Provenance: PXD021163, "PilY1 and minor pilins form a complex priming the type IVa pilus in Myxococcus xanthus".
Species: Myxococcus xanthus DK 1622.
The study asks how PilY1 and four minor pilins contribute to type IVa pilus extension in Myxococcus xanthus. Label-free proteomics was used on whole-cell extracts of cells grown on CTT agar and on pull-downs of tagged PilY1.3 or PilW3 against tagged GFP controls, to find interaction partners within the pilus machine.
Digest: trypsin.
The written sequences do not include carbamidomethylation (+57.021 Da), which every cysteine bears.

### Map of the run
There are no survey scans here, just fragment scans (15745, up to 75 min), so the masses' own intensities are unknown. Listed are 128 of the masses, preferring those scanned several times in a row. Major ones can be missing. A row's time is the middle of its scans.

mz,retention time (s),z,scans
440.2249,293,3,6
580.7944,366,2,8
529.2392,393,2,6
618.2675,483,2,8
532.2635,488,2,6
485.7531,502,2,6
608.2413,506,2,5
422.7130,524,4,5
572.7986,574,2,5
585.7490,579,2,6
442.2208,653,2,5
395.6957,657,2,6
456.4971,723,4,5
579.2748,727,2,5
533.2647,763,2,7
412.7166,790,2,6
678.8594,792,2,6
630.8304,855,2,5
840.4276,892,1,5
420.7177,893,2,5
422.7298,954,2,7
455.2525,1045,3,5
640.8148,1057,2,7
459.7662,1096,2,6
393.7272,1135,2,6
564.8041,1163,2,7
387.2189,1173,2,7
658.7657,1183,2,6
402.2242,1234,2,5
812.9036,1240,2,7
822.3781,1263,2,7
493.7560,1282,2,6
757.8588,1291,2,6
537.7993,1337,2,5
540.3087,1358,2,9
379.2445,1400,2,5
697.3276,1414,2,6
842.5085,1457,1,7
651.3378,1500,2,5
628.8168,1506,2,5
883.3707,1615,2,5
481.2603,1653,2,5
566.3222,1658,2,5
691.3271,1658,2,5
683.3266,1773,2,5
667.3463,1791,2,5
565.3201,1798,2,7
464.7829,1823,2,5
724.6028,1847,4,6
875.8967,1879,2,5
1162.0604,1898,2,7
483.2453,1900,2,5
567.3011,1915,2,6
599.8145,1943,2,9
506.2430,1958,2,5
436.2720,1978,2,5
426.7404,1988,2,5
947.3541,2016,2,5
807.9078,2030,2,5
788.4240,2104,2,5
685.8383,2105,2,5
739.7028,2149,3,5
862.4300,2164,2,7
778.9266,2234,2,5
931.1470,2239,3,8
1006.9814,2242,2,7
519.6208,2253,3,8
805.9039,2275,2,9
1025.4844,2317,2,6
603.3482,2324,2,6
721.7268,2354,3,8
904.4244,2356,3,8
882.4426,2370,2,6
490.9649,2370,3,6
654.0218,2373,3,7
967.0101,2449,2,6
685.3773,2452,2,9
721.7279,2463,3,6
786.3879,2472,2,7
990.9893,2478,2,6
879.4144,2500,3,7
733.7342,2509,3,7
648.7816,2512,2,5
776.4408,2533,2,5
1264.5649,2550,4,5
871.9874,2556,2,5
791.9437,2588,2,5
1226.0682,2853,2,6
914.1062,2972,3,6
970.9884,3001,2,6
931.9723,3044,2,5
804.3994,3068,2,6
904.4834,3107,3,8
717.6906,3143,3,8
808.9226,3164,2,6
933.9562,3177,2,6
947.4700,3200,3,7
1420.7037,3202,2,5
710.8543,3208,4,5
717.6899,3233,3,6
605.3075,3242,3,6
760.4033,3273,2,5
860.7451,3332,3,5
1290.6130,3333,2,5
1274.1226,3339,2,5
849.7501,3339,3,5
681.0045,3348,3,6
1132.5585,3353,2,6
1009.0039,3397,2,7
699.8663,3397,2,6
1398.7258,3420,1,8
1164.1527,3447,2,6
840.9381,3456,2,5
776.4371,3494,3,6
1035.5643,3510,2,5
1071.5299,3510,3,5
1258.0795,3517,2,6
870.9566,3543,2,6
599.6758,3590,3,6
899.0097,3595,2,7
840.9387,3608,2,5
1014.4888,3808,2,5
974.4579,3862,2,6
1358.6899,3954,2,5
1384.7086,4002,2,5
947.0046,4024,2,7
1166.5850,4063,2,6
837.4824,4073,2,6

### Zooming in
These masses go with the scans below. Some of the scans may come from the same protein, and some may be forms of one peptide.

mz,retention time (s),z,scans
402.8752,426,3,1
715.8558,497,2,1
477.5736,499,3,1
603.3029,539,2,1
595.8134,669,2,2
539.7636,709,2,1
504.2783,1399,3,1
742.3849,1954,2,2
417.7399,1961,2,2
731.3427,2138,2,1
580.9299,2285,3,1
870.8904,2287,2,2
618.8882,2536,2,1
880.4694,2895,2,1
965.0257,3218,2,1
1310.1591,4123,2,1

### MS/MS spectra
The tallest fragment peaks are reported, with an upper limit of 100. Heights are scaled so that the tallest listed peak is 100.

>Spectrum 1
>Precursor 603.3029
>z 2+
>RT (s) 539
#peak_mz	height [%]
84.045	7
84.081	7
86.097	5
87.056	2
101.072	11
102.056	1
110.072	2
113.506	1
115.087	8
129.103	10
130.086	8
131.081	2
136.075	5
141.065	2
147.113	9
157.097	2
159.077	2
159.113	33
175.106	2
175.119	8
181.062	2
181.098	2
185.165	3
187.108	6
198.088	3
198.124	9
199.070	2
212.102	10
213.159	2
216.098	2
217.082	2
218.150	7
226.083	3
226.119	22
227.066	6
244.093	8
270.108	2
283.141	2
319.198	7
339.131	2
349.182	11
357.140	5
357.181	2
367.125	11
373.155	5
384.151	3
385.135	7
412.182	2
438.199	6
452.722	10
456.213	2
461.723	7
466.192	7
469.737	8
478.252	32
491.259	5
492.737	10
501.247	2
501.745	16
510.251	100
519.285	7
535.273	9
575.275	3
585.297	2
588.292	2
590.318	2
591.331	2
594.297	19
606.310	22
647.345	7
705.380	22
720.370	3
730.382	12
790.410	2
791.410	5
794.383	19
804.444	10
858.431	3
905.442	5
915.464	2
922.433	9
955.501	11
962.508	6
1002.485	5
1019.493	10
Assigned peaks: 147.11 = y1 +K; 218.15 = y2 +A; 319.20 = y3 +T; 535.27 = y5 +SE; 606.31 = y6 +A; 705.38 = y7 +V; 804.44 = y8 +V; 962.51 = y10 +GT; 244.09 = b2 +QD; 129.10 = y1-18; 130.09 = y1-17; 226.08 = b2-18; 227.07 = b2-17; 384.15 = b4-18; 385.14 = b4-17; 101.07 = a1; 216.10 = a2; 594.30 = precursor-18(2+); 84.05 = imm(E-18); 84.08 = imm(K-17); 102.06 = imm(E)
Sequences that fit:
  QDGTVVASETAK: 0.99
Source protein: Lipoprotein (MXAN_2270, Q1DA32)

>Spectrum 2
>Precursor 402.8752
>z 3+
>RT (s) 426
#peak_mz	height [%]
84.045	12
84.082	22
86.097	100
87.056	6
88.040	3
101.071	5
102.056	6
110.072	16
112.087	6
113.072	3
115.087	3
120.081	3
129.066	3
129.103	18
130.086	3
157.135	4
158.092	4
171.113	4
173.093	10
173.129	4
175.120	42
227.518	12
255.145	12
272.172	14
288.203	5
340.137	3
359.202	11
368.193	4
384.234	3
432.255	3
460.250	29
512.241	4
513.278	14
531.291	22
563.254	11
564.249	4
Assigned peaks: 175.12 = y1 +R; 272.17 = y2 +P; 359.20 = y3 +S; 460.25 = y4 +T; 531.29 = y5 +A; 563.25 = b5; 158.09 = y1-17; 255.15 = y2-17; 513.28 = y5-18; 173.09 = AT internal; 84.05 = imm(E-18); 84.08 = imm(K-17); 86.10 = imm(L/I); 102.06 = imm(E); 112.09 = imm(R-17)
Sequences that fit:
  KM[Oxidation]AESLATSPR: 0.99
Source protein: Penicillin-binding protein activator LpoB (MXAN_5684, Q1D0K1)

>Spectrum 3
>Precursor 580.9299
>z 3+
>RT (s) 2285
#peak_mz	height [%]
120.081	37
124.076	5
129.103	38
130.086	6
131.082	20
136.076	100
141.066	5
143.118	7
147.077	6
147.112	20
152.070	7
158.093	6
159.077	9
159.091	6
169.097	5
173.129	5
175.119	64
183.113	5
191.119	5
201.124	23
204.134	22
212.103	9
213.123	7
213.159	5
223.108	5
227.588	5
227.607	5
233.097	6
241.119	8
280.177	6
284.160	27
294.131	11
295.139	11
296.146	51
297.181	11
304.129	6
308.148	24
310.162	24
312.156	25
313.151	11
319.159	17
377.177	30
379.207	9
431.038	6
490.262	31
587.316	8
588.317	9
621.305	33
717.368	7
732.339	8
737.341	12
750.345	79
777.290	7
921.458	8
Assigned peaks: 175.12 = y1 +R; 377.18 = y3 +SD; 490.26 = y4 +L; 621.31 = y5 +M; 750.35 = y6 +E; 159.08 = b2 +GT; 158.09 = y1-17; 732.34 = y6-18; 141.07 = b2-18; 304.13 = b3-18; 131.08 = a2; 173.13 = LS-28 internal; 183.11 = LS-18 internal; 201.12 = LS internal; 212.10 = PN internal; 295.14 = PNT-18 internal; 313.15 = PNT internal; 136.08 = imm(Y)
Sequences that fit:
  GTYEDPNTIEMLSDR: 0.99
Source protein: Penicillin-binding protein activator LpoB (MXAN_5684, Q1D0K1)

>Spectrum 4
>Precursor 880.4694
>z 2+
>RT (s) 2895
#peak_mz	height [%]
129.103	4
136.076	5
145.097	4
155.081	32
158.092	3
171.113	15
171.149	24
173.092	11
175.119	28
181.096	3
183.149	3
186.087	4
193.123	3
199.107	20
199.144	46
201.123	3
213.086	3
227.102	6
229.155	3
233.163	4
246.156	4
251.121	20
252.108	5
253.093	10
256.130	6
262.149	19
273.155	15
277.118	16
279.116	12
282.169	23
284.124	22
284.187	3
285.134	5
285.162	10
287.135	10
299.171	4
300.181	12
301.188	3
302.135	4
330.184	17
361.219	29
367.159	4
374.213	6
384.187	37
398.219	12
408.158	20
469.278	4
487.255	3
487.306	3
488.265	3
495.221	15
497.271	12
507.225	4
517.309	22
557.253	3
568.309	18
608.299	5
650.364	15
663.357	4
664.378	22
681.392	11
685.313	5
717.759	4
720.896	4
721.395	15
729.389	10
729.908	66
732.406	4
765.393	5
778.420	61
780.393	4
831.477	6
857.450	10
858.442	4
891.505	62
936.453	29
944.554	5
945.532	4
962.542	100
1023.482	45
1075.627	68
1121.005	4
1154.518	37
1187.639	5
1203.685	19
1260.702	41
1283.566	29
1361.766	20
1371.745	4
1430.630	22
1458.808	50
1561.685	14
Assigned peaks: 175.12 = y1 +R; 262.15 = y2 +S; 361.22 = y3 +V; 517.31 = y5 +GV; 664.38 = y6 +F; 778.42 = y7 +N; 891.51 = y8 +I; 962.54 = y9 +A; 1075.63 = y10 +L; 1203.69 = y11 +Q; 1260.70 = y12 +G; 1361.77 = y13 +T; 1458.81 = y14 +P; 729.91 = y14(2+); 173.09 = b2 +AT; 302.14 = b3 +E; 557.25 = b6 +PTG; 685.31 = b7 +Q; 158.09 = y1-17; 720.90 = y14-18(2+); 721.40 = y14-17(2+); 155.08 = b2-18; 284.12 = b3-18; 780.39 = b8-18; 145.10 = a2; 171.11 = PT-28 internal; 171.15 = VV-28 internal; 181.10 = PT-18 internal; 186.09 = GQ internal; 199.11 = PT internal; 199.14 = VV internal; 227.10 = EP internal; 256.13 = PTG internal; 287.14 = TGQ internal; 299.17 = GQL internal; 384.19 = PTGQ internal; 497.27 = PTGQL internal; 568.31 = PTGQLA internal
Sequences that fit:
  ATEPTGQLAINFGVVSR: 0.99
Source protein: Lipoprotein (MXAN_2270, Q1DA32)
Probable second peptide in the scan: IFHNTGPDNDSDHNELVVDVLMR [z=3] - 398.22 = b3; 732.41 = y6; 831.48 = y7; 944.55 = y8; 1187.64 = y10

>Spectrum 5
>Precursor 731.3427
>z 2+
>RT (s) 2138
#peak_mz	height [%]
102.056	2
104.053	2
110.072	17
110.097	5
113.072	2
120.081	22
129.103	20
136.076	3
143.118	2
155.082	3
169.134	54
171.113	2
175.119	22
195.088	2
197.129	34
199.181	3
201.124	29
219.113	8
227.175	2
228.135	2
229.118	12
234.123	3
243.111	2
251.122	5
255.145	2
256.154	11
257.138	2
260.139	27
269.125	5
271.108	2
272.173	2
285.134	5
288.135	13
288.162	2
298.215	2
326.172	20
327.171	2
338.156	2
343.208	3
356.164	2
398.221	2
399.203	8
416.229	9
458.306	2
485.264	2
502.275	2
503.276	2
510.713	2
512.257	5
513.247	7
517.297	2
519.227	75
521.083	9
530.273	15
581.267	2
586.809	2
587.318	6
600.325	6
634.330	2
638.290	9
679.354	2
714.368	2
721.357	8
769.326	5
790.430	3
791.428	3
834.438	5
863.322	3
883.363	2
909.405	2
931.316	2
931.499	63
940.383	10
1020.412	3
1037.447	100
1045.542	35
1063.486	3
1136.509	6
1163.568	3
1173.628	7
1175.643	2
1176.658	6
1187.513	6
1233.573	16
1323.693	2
Assigned peaks: 175.12 = y1 +R; 581.27 = y4 +QYD; 638.29 = y5 +G; 769.33 = y6 +M; 883.36 = y7 +N; 940.38 = y8 +G; 1037.45 = y9 +P; 519.23 = y9(2+); 1136.51 = y10 +V; 1233.57 = y11 +P; 229.12 = b2 +DI; 326.17 = b3 +P; 1020.41 = y9-17; 510.71 = y9-17(2+); 201.12 = a2; 269.13 = PGN internal; 104.05 = imm(M); 136.08 = imm(Y)
Sequences that fit:
  DIPVPGNMGQYDR: 0.99
Source protein: Lipoprotein (MXAN_2270, Q1DA32)

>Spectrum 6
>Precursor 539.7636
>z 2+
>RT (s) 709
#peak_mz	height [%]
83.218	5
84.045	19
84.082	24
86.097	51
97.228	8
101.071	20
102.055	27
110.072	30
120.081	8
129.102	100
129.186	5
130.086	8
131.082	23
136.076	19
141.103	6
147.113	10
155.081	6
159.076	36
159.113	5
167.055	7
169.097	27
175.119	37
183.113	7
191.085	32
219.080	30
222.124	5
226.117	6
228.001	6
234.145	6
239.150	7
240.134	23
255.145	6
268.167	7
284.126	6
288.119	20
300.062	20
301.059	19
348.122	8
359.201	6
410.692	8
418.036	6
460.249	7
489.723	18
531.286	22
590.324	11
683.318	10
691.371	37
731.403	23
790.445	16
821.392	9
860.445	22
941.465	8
Against scan 2, the neutral mass is about 128.09 Da lighter. The peaks in common include that scan's y1, y3, y4 and y5.
Assigned peaks: 175.12 = y1 +R; 359.20 = y3 +SP; 460.25 = y4 +T; 531.29 = y5 +A; 731.40 = y7 +SL; 860.45 = y8 +E; 219.08 = b2 +M[Oxidation]A; 348.12 = b3 +E; 255.15 = y2-17; 155.08 = b2-64; 284.13 = b3-64; 191.09 = a2; 84.05 = imm(E-18); 86.10 = imm(L/I); 102.06 = imm(E)
Sequences that fit:
  M[Oxidation]AESLATSPR: 0.99
Source protein: Penicillin-binding protein activator LpoB (MXAN_5684, Q1D0K1)
Probable second peptide in the scan: SAEVTASGSIR [z=2] - 159.08 = b2; 288.12 = b3; 590.32 = y6; 691.37 = y7; 790.45 = y8

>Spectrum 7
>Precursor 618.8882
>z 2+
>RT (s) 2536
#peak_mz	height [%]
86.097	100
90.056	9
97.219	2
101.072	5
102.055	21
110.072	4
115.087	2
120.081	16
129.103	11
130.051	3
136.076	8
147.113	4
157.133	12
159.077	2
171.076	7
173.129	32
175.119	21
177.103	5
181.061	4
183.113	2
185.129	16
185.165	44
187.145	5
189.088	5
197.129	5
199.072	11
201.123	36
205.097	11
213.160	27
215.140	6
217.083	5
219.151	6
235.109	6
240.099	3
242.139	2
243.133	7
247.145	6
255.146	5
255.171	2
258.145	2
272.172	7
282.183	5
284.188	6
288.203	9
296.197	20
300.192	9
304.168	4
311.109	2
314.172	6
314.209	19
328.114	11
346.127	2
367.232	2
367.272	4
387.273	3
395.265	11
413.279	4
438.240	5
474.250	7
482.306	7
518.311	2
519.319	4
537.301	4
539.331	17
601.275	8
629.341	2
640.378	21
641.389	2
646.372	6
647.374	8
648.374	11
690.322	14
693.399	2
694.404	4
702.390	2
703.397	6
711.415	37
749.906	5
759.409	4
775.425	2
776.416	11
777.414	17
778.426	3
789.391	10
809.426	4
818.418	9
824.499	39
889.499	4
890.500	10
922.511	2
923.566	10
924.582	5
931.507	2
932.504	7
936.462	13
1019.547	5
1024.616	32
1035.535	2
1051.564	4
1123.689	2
Assigned peaks: 175.12 = y1 +R; 272.17 = y2 +P; 482.31 = y4 +PL; 539.33 = y5 +G; 640.38 = y6 +T; 711.42 = y7 +A; 824.50 = y8 +I; 923.57 = y9 +V; 1024.62 = y10 +T; 1123.69 = y11 +V; 213.16 = b2 +IV; 314.21 = b3 +T; 413.28 = b4 +V; 255.15 = y2-17; 693.40 = y7-18; 296.20 = b3-18; 395.27 = b4-18; 185.17 = a2; 157.13 = IA-28 internal; 159.08 = TG internal; 173.13 = VT-28 internal; 183.11 = VT-18 internal; 185.13 = IA internal; 201.12 = VT internal; 282.18 = VTV-18 internal; 300.19 = VTV internal; 86.10 = imm(L/I)
Sequences that fit:
  IVTVIATGPLPR: 0.99
Source protein: Lipoprotein (MXAN_2270, Q1DA32)
Probable second peptide in the scan: ESELEQMVLR [z=2] - 217.08 = b2; 288.20 = y2; 346.13 = b3; 387.27 = y3; 518.31 = y4; 646.37 = y5

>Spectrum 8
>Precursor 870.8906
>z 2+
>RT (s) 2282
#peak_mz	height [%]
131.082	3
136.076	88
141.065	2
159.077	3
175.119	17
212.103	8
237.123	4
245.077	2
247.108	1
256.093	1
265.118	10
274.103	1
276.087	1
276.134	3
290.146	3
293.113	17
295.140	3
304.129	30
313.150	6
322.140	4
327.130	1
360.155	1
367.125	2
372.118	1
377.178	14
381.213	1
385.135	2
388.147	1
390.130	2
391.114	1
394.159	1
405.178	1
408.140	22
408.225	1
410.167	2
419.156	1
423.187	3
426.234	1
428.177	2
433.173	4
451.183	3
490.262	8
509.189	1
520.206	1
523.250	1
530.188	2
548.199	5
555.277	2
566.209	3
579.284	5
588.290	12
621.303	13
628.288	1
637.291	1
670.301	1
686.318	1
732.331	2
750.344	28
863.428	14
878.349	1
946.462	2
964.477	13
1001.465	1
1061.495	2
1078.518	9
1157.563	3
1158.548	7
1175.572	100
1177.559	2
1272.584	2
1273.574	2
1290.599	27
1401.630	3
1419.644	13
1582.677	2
The same neutral mass as scan 3, in a different charge state and at about the same time. Recurring here: scan 3's b2, y1, y3, y4, y5 and y6.
Assigned peaks: 175.12 = y1 +R; 290.15 = y2 +D; 377.18 = y3 +S; 490.26 = y4 +L; 621.30 = y5 +M; 750.34 = y6 +E; 863.43 = y7 +I; 964.48 = y8 +T; 1078.52 = y9 +N; 1175.57 = y10 +P; 588.29 = y10(2+); 1290.60 = y11 +D; 1419.64 = y12 +E; 159.08 = b2 +GT; 322.14 = b3 +Y; 451.18 = b4 +E; 566.21 = b5 +D; 878.35 = b8 +PNT; 360.16 = y3-17; 732.33 = y6-18; 946.46 = y8-18; 1061.50 = y9-17; 1157.56 = y10-18; 1158.55 = y10-17; 579.28 = y10-18(2+); 1272.58 = y11-18; 1273.57 = y11-17; 637.29 = y11-17(2+); 1401.63 = y12-18; 141.07 = b2-18; 304.13 = b3-18; 433.17 = b4-18; 548.20 = b5-18; 131.08 = a2; 423.19 = a4; 212.10 = PN internal; 237.12 = TY-28 internal; 245.08 = ED internal; 247.11 = TY-18 internal; 265.12 = TY internal; 293.11 = YE internal; 295.14 = PNT-18 internal; 313.15 = PNT internal; 327.13 = DPN internal; 390.13 = YED-18 internal; 394.16 = TYE internal; 408.14 = YED internal; 426.23 = PNTI internal; 428.18 = DPNT internal; 509.19 = TYED internal; 555.28 = PNTIE internal; 686.32 = PNTIEM internal; 136.08 = imm(Y)
Sequences that fit:
  GTYEDPNTIEMLSDR: 0.99
Source protein: Penicillin-binding protein activator LpoB (MXAN_5684, Q1D0K1)

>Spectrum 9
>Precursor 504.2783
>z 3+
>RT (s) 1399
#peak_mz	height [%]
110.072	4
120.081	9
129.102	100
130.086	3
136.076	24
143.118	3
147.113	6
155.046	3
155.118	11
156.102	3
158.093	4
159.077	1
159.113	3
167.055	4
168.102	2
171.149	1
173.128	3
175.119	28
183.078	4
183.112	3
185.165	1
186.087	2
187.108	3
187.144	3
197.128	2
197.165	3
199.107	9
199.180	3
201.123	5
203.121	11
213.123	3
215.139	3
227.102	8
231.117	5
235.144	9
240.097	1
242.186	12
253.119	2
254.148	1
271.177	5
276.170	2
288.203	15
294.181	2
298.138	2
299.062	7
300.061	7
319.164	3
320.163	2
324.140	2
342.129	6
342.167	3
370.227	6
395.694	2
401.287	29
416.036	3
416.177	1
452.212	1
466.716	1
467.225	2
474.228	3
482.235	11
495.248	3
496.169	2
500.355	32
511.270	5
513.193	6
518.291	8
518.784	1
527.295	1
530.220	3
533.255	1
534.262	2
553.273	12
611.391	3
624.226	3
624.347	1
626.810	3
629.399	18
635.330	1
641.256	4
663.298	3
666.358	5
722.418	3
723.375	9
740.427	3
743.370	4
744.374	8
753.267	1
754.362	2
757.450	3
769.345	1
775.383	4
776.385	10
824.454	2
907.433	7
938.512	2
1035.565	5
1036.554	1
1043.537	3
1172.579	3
Assigned peaks: 175.12 = y1 +R; 288.20 = y2 +L; 401.29 = y3 +L; 500.36 = y4 +V; 629.40 = y5 +E; 757.45 = y6 +Q; 1043.54 = y9 +DGN; 1172.58 = y10 +E; 635.33 = y11(2+) +P; 242.19 = b2 +LK; 754.36 = b7; 158.09 = y1-17; 271.18 = y2-17; 611.39 = y5-18; 740.43 = y6-17; 370.23 = y6-18(2+); 626.81 = y11-17(2+); 342.13 = PED internal; 513.19 = PEDGN internal; 641.26 = PEDGNQ internal
Sequences that fit:
  LKPEDGNQEVLLR: 0.99
Source protein: Lipoprotein (MXAN_2270, Q1DA32)

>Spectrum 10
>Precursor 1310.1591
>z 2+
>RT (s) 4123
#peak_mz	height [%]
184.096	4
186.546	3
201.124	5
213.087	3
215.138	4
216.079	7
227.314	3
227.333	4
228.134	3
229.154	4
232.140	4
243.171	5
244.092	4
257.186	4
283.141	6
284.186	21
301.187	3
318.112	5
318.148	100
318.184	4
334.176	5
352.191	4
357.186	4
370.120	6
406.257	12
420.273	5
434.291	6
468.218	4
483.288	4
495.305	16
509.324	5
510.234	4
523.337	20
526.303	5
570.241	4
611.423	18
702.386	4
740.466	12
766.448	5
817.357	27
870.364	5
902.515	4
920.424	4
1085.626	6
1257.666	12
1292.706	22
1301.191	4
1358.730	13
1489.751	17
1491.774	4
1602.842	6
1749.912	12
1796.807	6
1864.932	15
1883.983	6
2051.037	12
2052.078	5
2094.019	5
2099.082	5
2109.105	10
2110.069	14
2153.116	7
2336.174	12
Assigned peaks: 232.14 = y2 +GR; 1085.63 = y10; 1257.67 = y12 +GD; 1358.73 = y13 +T; 1489.75 = y14 +M; 1602.84 = y15 +L; 1749.91 = y16 +F; 1864.93 = y17 +D; 2051.04 = y19 +SV; 468.22 = b5
Sequences that fit:
  GPGQQTSVDFLMTGDLASIIQEVGR: 0.90
Source protein: Penicillin-binding protein activator LpoB (MXAN_5684, Q1D0K1)

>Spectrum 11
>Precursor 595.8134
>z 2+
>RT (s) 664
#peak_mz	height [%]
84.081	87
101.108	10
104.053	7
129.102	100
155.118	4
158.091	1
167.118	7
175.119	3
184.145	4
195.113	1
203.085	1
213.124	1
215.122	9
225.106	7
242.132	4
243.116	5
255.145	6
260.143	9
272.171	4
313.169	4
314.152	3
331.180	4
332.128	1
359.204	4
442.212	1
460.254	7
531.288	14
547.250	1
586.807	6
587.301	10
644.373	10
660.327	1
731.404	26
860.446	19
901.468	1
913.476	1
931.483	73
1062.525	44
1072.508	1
Against scan 2, the neutral mass is about 15.99 Da lighter. Recurring here: that scan's y1, y2, y3, y4 and y5. Shifted by that mass: that scan's b5 to 547.25.
Assigned peaks: 175.12 = y1 +R; 272.17 = y2 +P; 359.20 = y3 +S; 460.25 = y4 +T; 531.29 = y5 +A; 644.37 = y6 +L; 731.40 = y7 +S; 860.45 = y8 +E; 931.48 = y9 +A; 1062.53 = y10 +M; 260.14 = b2 +KM; 331.18 = b3 +A; 547.25 = b5 +ES; 158.09 = y1-17; 255.15 = y2-17; 913.48 = y9-18; 242.13 = b2-18; 243.12 = b2-17; 313.17 = b3-18; 314.15 = b3-17; 442.21 = b4-18; 101.11 = a1; 586.81 = precursor-18(2+); 587.30 = precursor-17(2+); 203.09 = MA internal; 332.13 = MAE internal; 84.08 = imm(K-17); 104.05 = imm(M)
Sequences that fit:
  KMAESLATSPR: 0.99
Source protein: Penicillin-binding protein activator LpoB (MXAN_5684, Q1D0K1)

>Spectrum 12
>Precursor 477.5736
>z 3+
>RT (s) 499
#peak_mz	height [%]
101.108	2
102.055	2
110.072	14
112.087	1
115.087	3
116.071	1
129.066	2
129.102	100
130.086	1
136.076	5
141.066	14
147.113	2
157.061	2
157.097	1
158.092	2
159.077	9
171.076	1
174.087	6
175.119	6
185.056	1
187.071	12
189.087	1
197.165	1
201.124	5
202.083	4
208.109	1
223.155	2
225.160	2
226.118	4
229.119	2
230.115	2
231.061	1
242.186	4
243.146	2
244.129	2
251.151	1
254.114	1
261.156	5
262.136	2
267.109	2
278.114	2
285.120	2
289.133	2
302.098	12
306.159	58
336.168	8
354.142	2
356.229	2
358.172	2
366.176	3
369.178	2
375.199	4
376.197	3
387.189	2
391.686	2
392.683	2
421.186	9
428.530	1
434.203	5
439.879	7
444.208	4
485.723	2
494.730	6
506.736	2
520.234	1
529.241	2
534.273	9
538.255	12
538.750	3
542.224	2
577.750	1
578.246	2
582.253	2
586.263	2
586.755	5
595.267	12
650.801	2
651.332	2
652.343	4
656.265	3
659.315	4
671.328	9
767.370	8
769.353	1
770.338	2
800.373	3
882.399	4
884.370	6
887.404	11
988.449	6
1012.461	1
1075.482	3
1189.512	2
Assigned peaks: 175.12 = y1 +R; 306.16 = y2 +M; 421.19 = y3 +D; 534.27 = y4 +I; 671.33 = y5 +H; 336.17 = y5(2+); 800.37 = y6 +E; 887.40 = y7 +S; 444.21 = y7(2+); 988.45 = y8 +T; 494.73 = y8(2+); 1075.48 = y9 +S; 595.27 = y10(2+) +N; 659.32 = y11(2+) +K; 439.88 = y11(3+); 242.19 = b2 +LK; 356.23 = b3 +N; 158.09 = y1-17; 289.13 = y2-17; 391.69 = y6-18(2+); 485.72 = y8-18(2+); 529.24 = y9-18(2+); 586.26 = y10-18(2+); 586.76 = y10-17(2+); 650.80 = y11-17(2+); 225.16 = b2-17; 171.08 = ST-18 internal; 174.09 = NS-28 internal; 189.09 = ST internal; 201.12 = ID-28 internal; 202.08 = NS internal; 223.16 = HI-28 internal; 229.12 = ID internal; 243.15 = KN internal; 251.15 = HI internal; 267.11 = EH internal; 354.14 = SEH internal; 366.18 = HID internal; 101.11 = imm(K); 102.06 = imm(E); 110.07 = imm(H); 112.09 = imm(R-17)
Sequences that fit:
  LKNSTSEHIDMR: 0.99
Source protein: Penicillin-binding protein activator LpoB (MXAN_5684, Q1D0K1)

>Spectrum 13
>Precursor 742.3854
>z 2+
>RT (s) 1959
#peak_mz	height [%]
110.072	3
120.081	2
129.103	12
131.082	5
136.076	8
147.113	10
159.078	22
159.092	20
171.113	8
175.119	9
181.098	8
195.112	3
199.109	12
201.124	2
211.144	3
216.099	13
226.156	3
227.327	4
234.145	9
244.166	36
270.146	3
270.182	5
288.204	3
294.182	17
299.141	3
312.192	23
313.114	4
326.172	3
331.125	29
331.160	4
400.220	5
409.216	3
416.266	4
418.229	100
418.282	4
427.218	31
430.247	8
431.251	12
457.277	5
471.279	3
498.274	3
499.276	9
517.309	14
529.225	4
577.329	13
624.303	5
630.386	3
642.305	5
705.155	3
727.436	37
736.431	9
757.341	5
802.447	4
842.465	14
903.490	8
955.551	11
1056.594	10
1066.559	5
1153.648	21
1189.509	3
Assigned peaks: 147.11 = y1 +K; 234.15 = y2 +S; 418.23 = y4 +PS; 630.39 = y6 +IV; 727.44 = y7 +P; 842.47 = y8 +D; 955.55 = y9 +L; 1056.59 = y10 +T; 1153.65 = y11 +P; 577.33 = y11(2+); 159.08 = b2 +TG; 216.10 = b3 +G; 331.13 = b4 +D; 529.23 = b6 +PT; 642.31 = b7 +L; 757.34 = b8 +D; 1066.56 = b11 +PIV; 129.10 = y1-18; 400.22 = y4-18; 313.11 = b4-18; 624.30 = b7-18; 131.08 = a2; 171.11 = PT-28 internal; 181.10 = PT-18 internal; 199.11 = PT internal; 211.14 = PI internal; 294.18 = PTL-18 internal; 312.19 = PTL internal; 326.17 = LDP internal; 427.22 = DPTL internal
Sequences that fit:
  TGGDPTLDPIVPSSK: 0.99
Source protein: Lipoprotein (MXAN_2270, Q1DA32)

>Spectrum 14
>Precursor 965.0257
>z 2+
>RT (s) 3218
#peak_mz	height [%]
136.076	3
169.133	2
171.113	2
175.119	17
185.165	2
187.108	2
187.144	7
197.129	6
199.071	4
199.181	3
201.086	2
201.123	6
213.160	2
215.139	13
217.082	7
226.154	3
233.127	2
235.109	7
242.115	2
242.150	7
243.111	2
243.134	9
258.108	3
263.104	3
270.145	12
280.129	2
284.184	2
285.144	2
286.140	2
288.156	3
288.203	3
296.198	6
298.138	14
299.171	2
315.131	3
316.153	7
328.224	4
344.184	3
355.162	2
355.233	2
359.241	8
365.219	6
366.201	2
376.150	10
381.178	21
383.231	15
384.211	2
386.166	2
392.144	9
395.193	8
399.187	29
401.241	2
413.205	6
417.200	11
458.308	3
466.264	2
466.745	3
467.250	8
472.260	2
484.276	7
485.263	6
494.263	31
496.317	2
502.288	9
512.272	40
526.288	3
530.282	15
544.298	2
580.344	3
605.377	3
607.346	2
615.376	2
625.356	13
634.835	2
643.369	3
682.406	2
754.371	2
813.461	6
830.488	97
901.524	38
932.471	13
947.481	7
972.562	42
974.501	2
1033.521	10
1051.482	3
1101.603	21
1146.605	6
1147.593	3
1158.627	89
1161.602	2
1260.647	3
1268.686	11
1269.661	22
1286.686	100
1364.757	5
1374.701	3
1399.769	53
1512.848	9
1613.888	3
Assigned peaks: 175.12 = y1 +R; 288.20 = y2 +L; 359.24 = y3 +A; 458.31 = y4 +V; 605.38 = y5 +F; 830.49 = y8 +PGA; 901.52 = y9 +A; 972.56 = y10 +A; 1101.60 = y11 +E; 1158.63 = y12 +G; 1286.69 = y13 +Q; 1399.77 = y14 +I; 1512.85 = y15 +L; 1613.89 = y16 +T; 217.08 = b2 +ES; 316.15 = b3 +V; 417.20 = b4 +T; 530.28 = b5 +L; 643.37 = b6 +I; 813.46 = y8-17; 1268.69 = y13-18; 1269.66 = y13-17; 634.84 = y13-18(2+); 199.07 = b2-18; 298.14 = b3-18; 399.19 = b4-18; 512.27 = b5-18; 625.36 = b6-18; 288.16 = a3; 502.29 = a5; 171.11 = VA internal; 187.11 = SV internal; 187.14 = TL-28 internal; 197.13 = TL-18 internal; 201.09 = EA internal; 201.12 = VT internal; 215.14 = TL internal; 242.15 = IQ internal; 258.11 = GEA internal; 299.17 = IQG internal; 315.13 = QGE internal; 328.22 = TLI internal; 355.23 = LIQ internal; 386.17 = QGEA internal; 401.24 = SVTL internal
Sequences that fit:
  ESVTLIQGEAAPGAFVALR: 0.99
Source protein: Lipoprotein (MXAN_2270, Q1DA32)

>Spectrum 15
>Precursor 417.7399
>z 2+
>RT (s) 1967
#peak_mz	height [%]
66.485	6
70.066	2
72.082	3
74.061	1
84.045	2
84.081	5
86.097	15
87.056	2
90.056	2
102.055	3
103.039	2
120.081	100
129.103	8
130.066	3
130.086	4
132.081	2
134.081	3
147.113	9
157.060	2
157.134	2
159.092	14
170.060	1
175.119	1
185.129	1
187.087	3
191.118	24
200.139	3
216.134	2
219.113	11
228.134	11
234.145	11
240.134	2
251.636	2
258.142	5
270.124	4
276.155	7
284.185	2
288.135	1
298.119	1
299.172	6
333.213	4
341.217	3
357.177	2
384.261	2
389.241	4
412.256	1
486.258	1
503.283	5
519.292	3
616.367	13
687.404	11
Assigned peaks: 147.11 = y1 +K; 276.16 = y2 +E; 389.24 = y3 +I; 503.28 = y4 +N; 616.37 = y5 +L; 687.40 = y6 +A; 219.11 = b2 +FA; 129.10 = y1-18; 130.09 = y1-17; 258.14 = y2-18; 486.26 = y4-17; 191.12 = a2; 157.13 = AL-28 internal; 185.13 = AL internal; 200.14 = LN-28 internal; 228.13 = LN internal; 299.17 = ALN internal; 341.22 = LNI internal; 357.18 = NIE internal; 412.26 = ALNI internal; 84.05 = imm(E-18); 84.08 = imm(K-17); 86.10 = imm(L/I); 87.06 = imm(N); 102.06 = imm(E); 120.08 = imm(F)
Sequences that fit:
  FALNIEK: 0.99
Source protein: Transport energizing protein, ExbD/TolR family (MXAN_6484, Q1CYB7)

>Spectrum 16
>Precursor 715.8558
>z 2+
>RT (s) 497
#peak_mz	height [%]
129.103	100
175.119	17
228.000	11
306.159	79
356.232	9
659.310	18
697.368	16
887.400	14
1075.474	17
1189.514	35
The same neutral mass as scan 12, in a different charge state and at about the same time. Recurring here: scan 12's b3, y1, y2, y7, y9 and y11(2+).
Assigned peaks: 175.12 = y1 +R; 306.16 = y2 +M; 887.40 = y7; 1075.47 = y9 +ST; 1189.51 = y10 +N; 659.31 = y11(2+) +K; 356.23 = b3 +LKN
Sequences that fit:
  LKNSTSEHIDMR: 0.99
Source protein: Penicillin-binding protein activator LpoB (MXAN_5684, Q1D0K1)

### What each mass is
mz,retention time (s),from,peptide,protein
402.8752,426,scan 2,KM[Oxidation]AESLATSPR,Penicillin-binding protein activator LpoB (Q1D0K1)
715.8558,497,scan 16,LKNSTSEHIDMR,Penicillin-binding protein activator LpoB (Q1D0K1)
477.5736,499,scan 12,LKNSTSEHIDMR,Penicillin-binding protein activator LpoB (Q1D0K1)
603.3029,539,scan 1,QDGTVVASETAK,Lipoprotein (Q1DA32)
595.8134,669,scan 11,KMAESLATSPR,Penicillin-binding protein activator LpoB (Q1D0K1)
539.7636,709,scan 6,M[Oxidation]AESLATSPR,Penicillin-binding protein activator LpoB (Q1D0K1)
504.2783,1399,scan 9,LKPEDGNQEVLLR,Lipoprotein (Q1DA32)
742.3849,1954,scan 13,TGGDPTLDPIVPSSK,Lipoprotein (Q1DA32)
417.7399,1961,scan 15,FALNIEK,"Transport energizing protein, ExbD/TolR family (Q1CYB7)"
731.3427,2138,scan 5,DIPVPGNMGQYDR,Lipoprotein (Q1DA32)
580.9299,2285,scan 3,GTYEDPNTIEMLSDR,Penicillin-binding protein activator LpoB (Q1D0K1)
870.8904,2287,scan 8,GTYEDPNTIEMLSDR,Penicillin-binding protein activator LpoB (Q1D0K1)
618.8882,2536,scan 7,IVTVIATGPLPR,Lipoprotein (Q1DA32)
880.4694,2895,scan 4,ATEPTGQLAINFGVVSR,Lipoprotein (Q1DA32)
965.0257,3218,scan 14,ESVTLIQGEAAPGAFVALR,Lipoprotein (Q1DA32)
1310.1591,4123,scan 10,GPGQQTSVDFLMTGDLASIIQEVGR,Penicillin-binding protein activator LpoB (Q1D0K1)

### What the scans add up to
- Scans 1, 4, 5, 7, 9, 13 and 14: 7 peptides of Lipoprotein (MXAN_2270, Q1DA32). These scans cover residues 89-100, 375-386, 442-460, 540-552, 582-594, 647-663 and 736-750 of its 768 residues.
- Scans 2, 3, 6, 8, 10, 11, 12 and 16: 5 peptides of Penicillin-binding protein activator LpoB (MXAN_5684, Q1D0K1). These scans cover residues 28-42, 54-64, 82-93 and 139-163 of its 202 residues.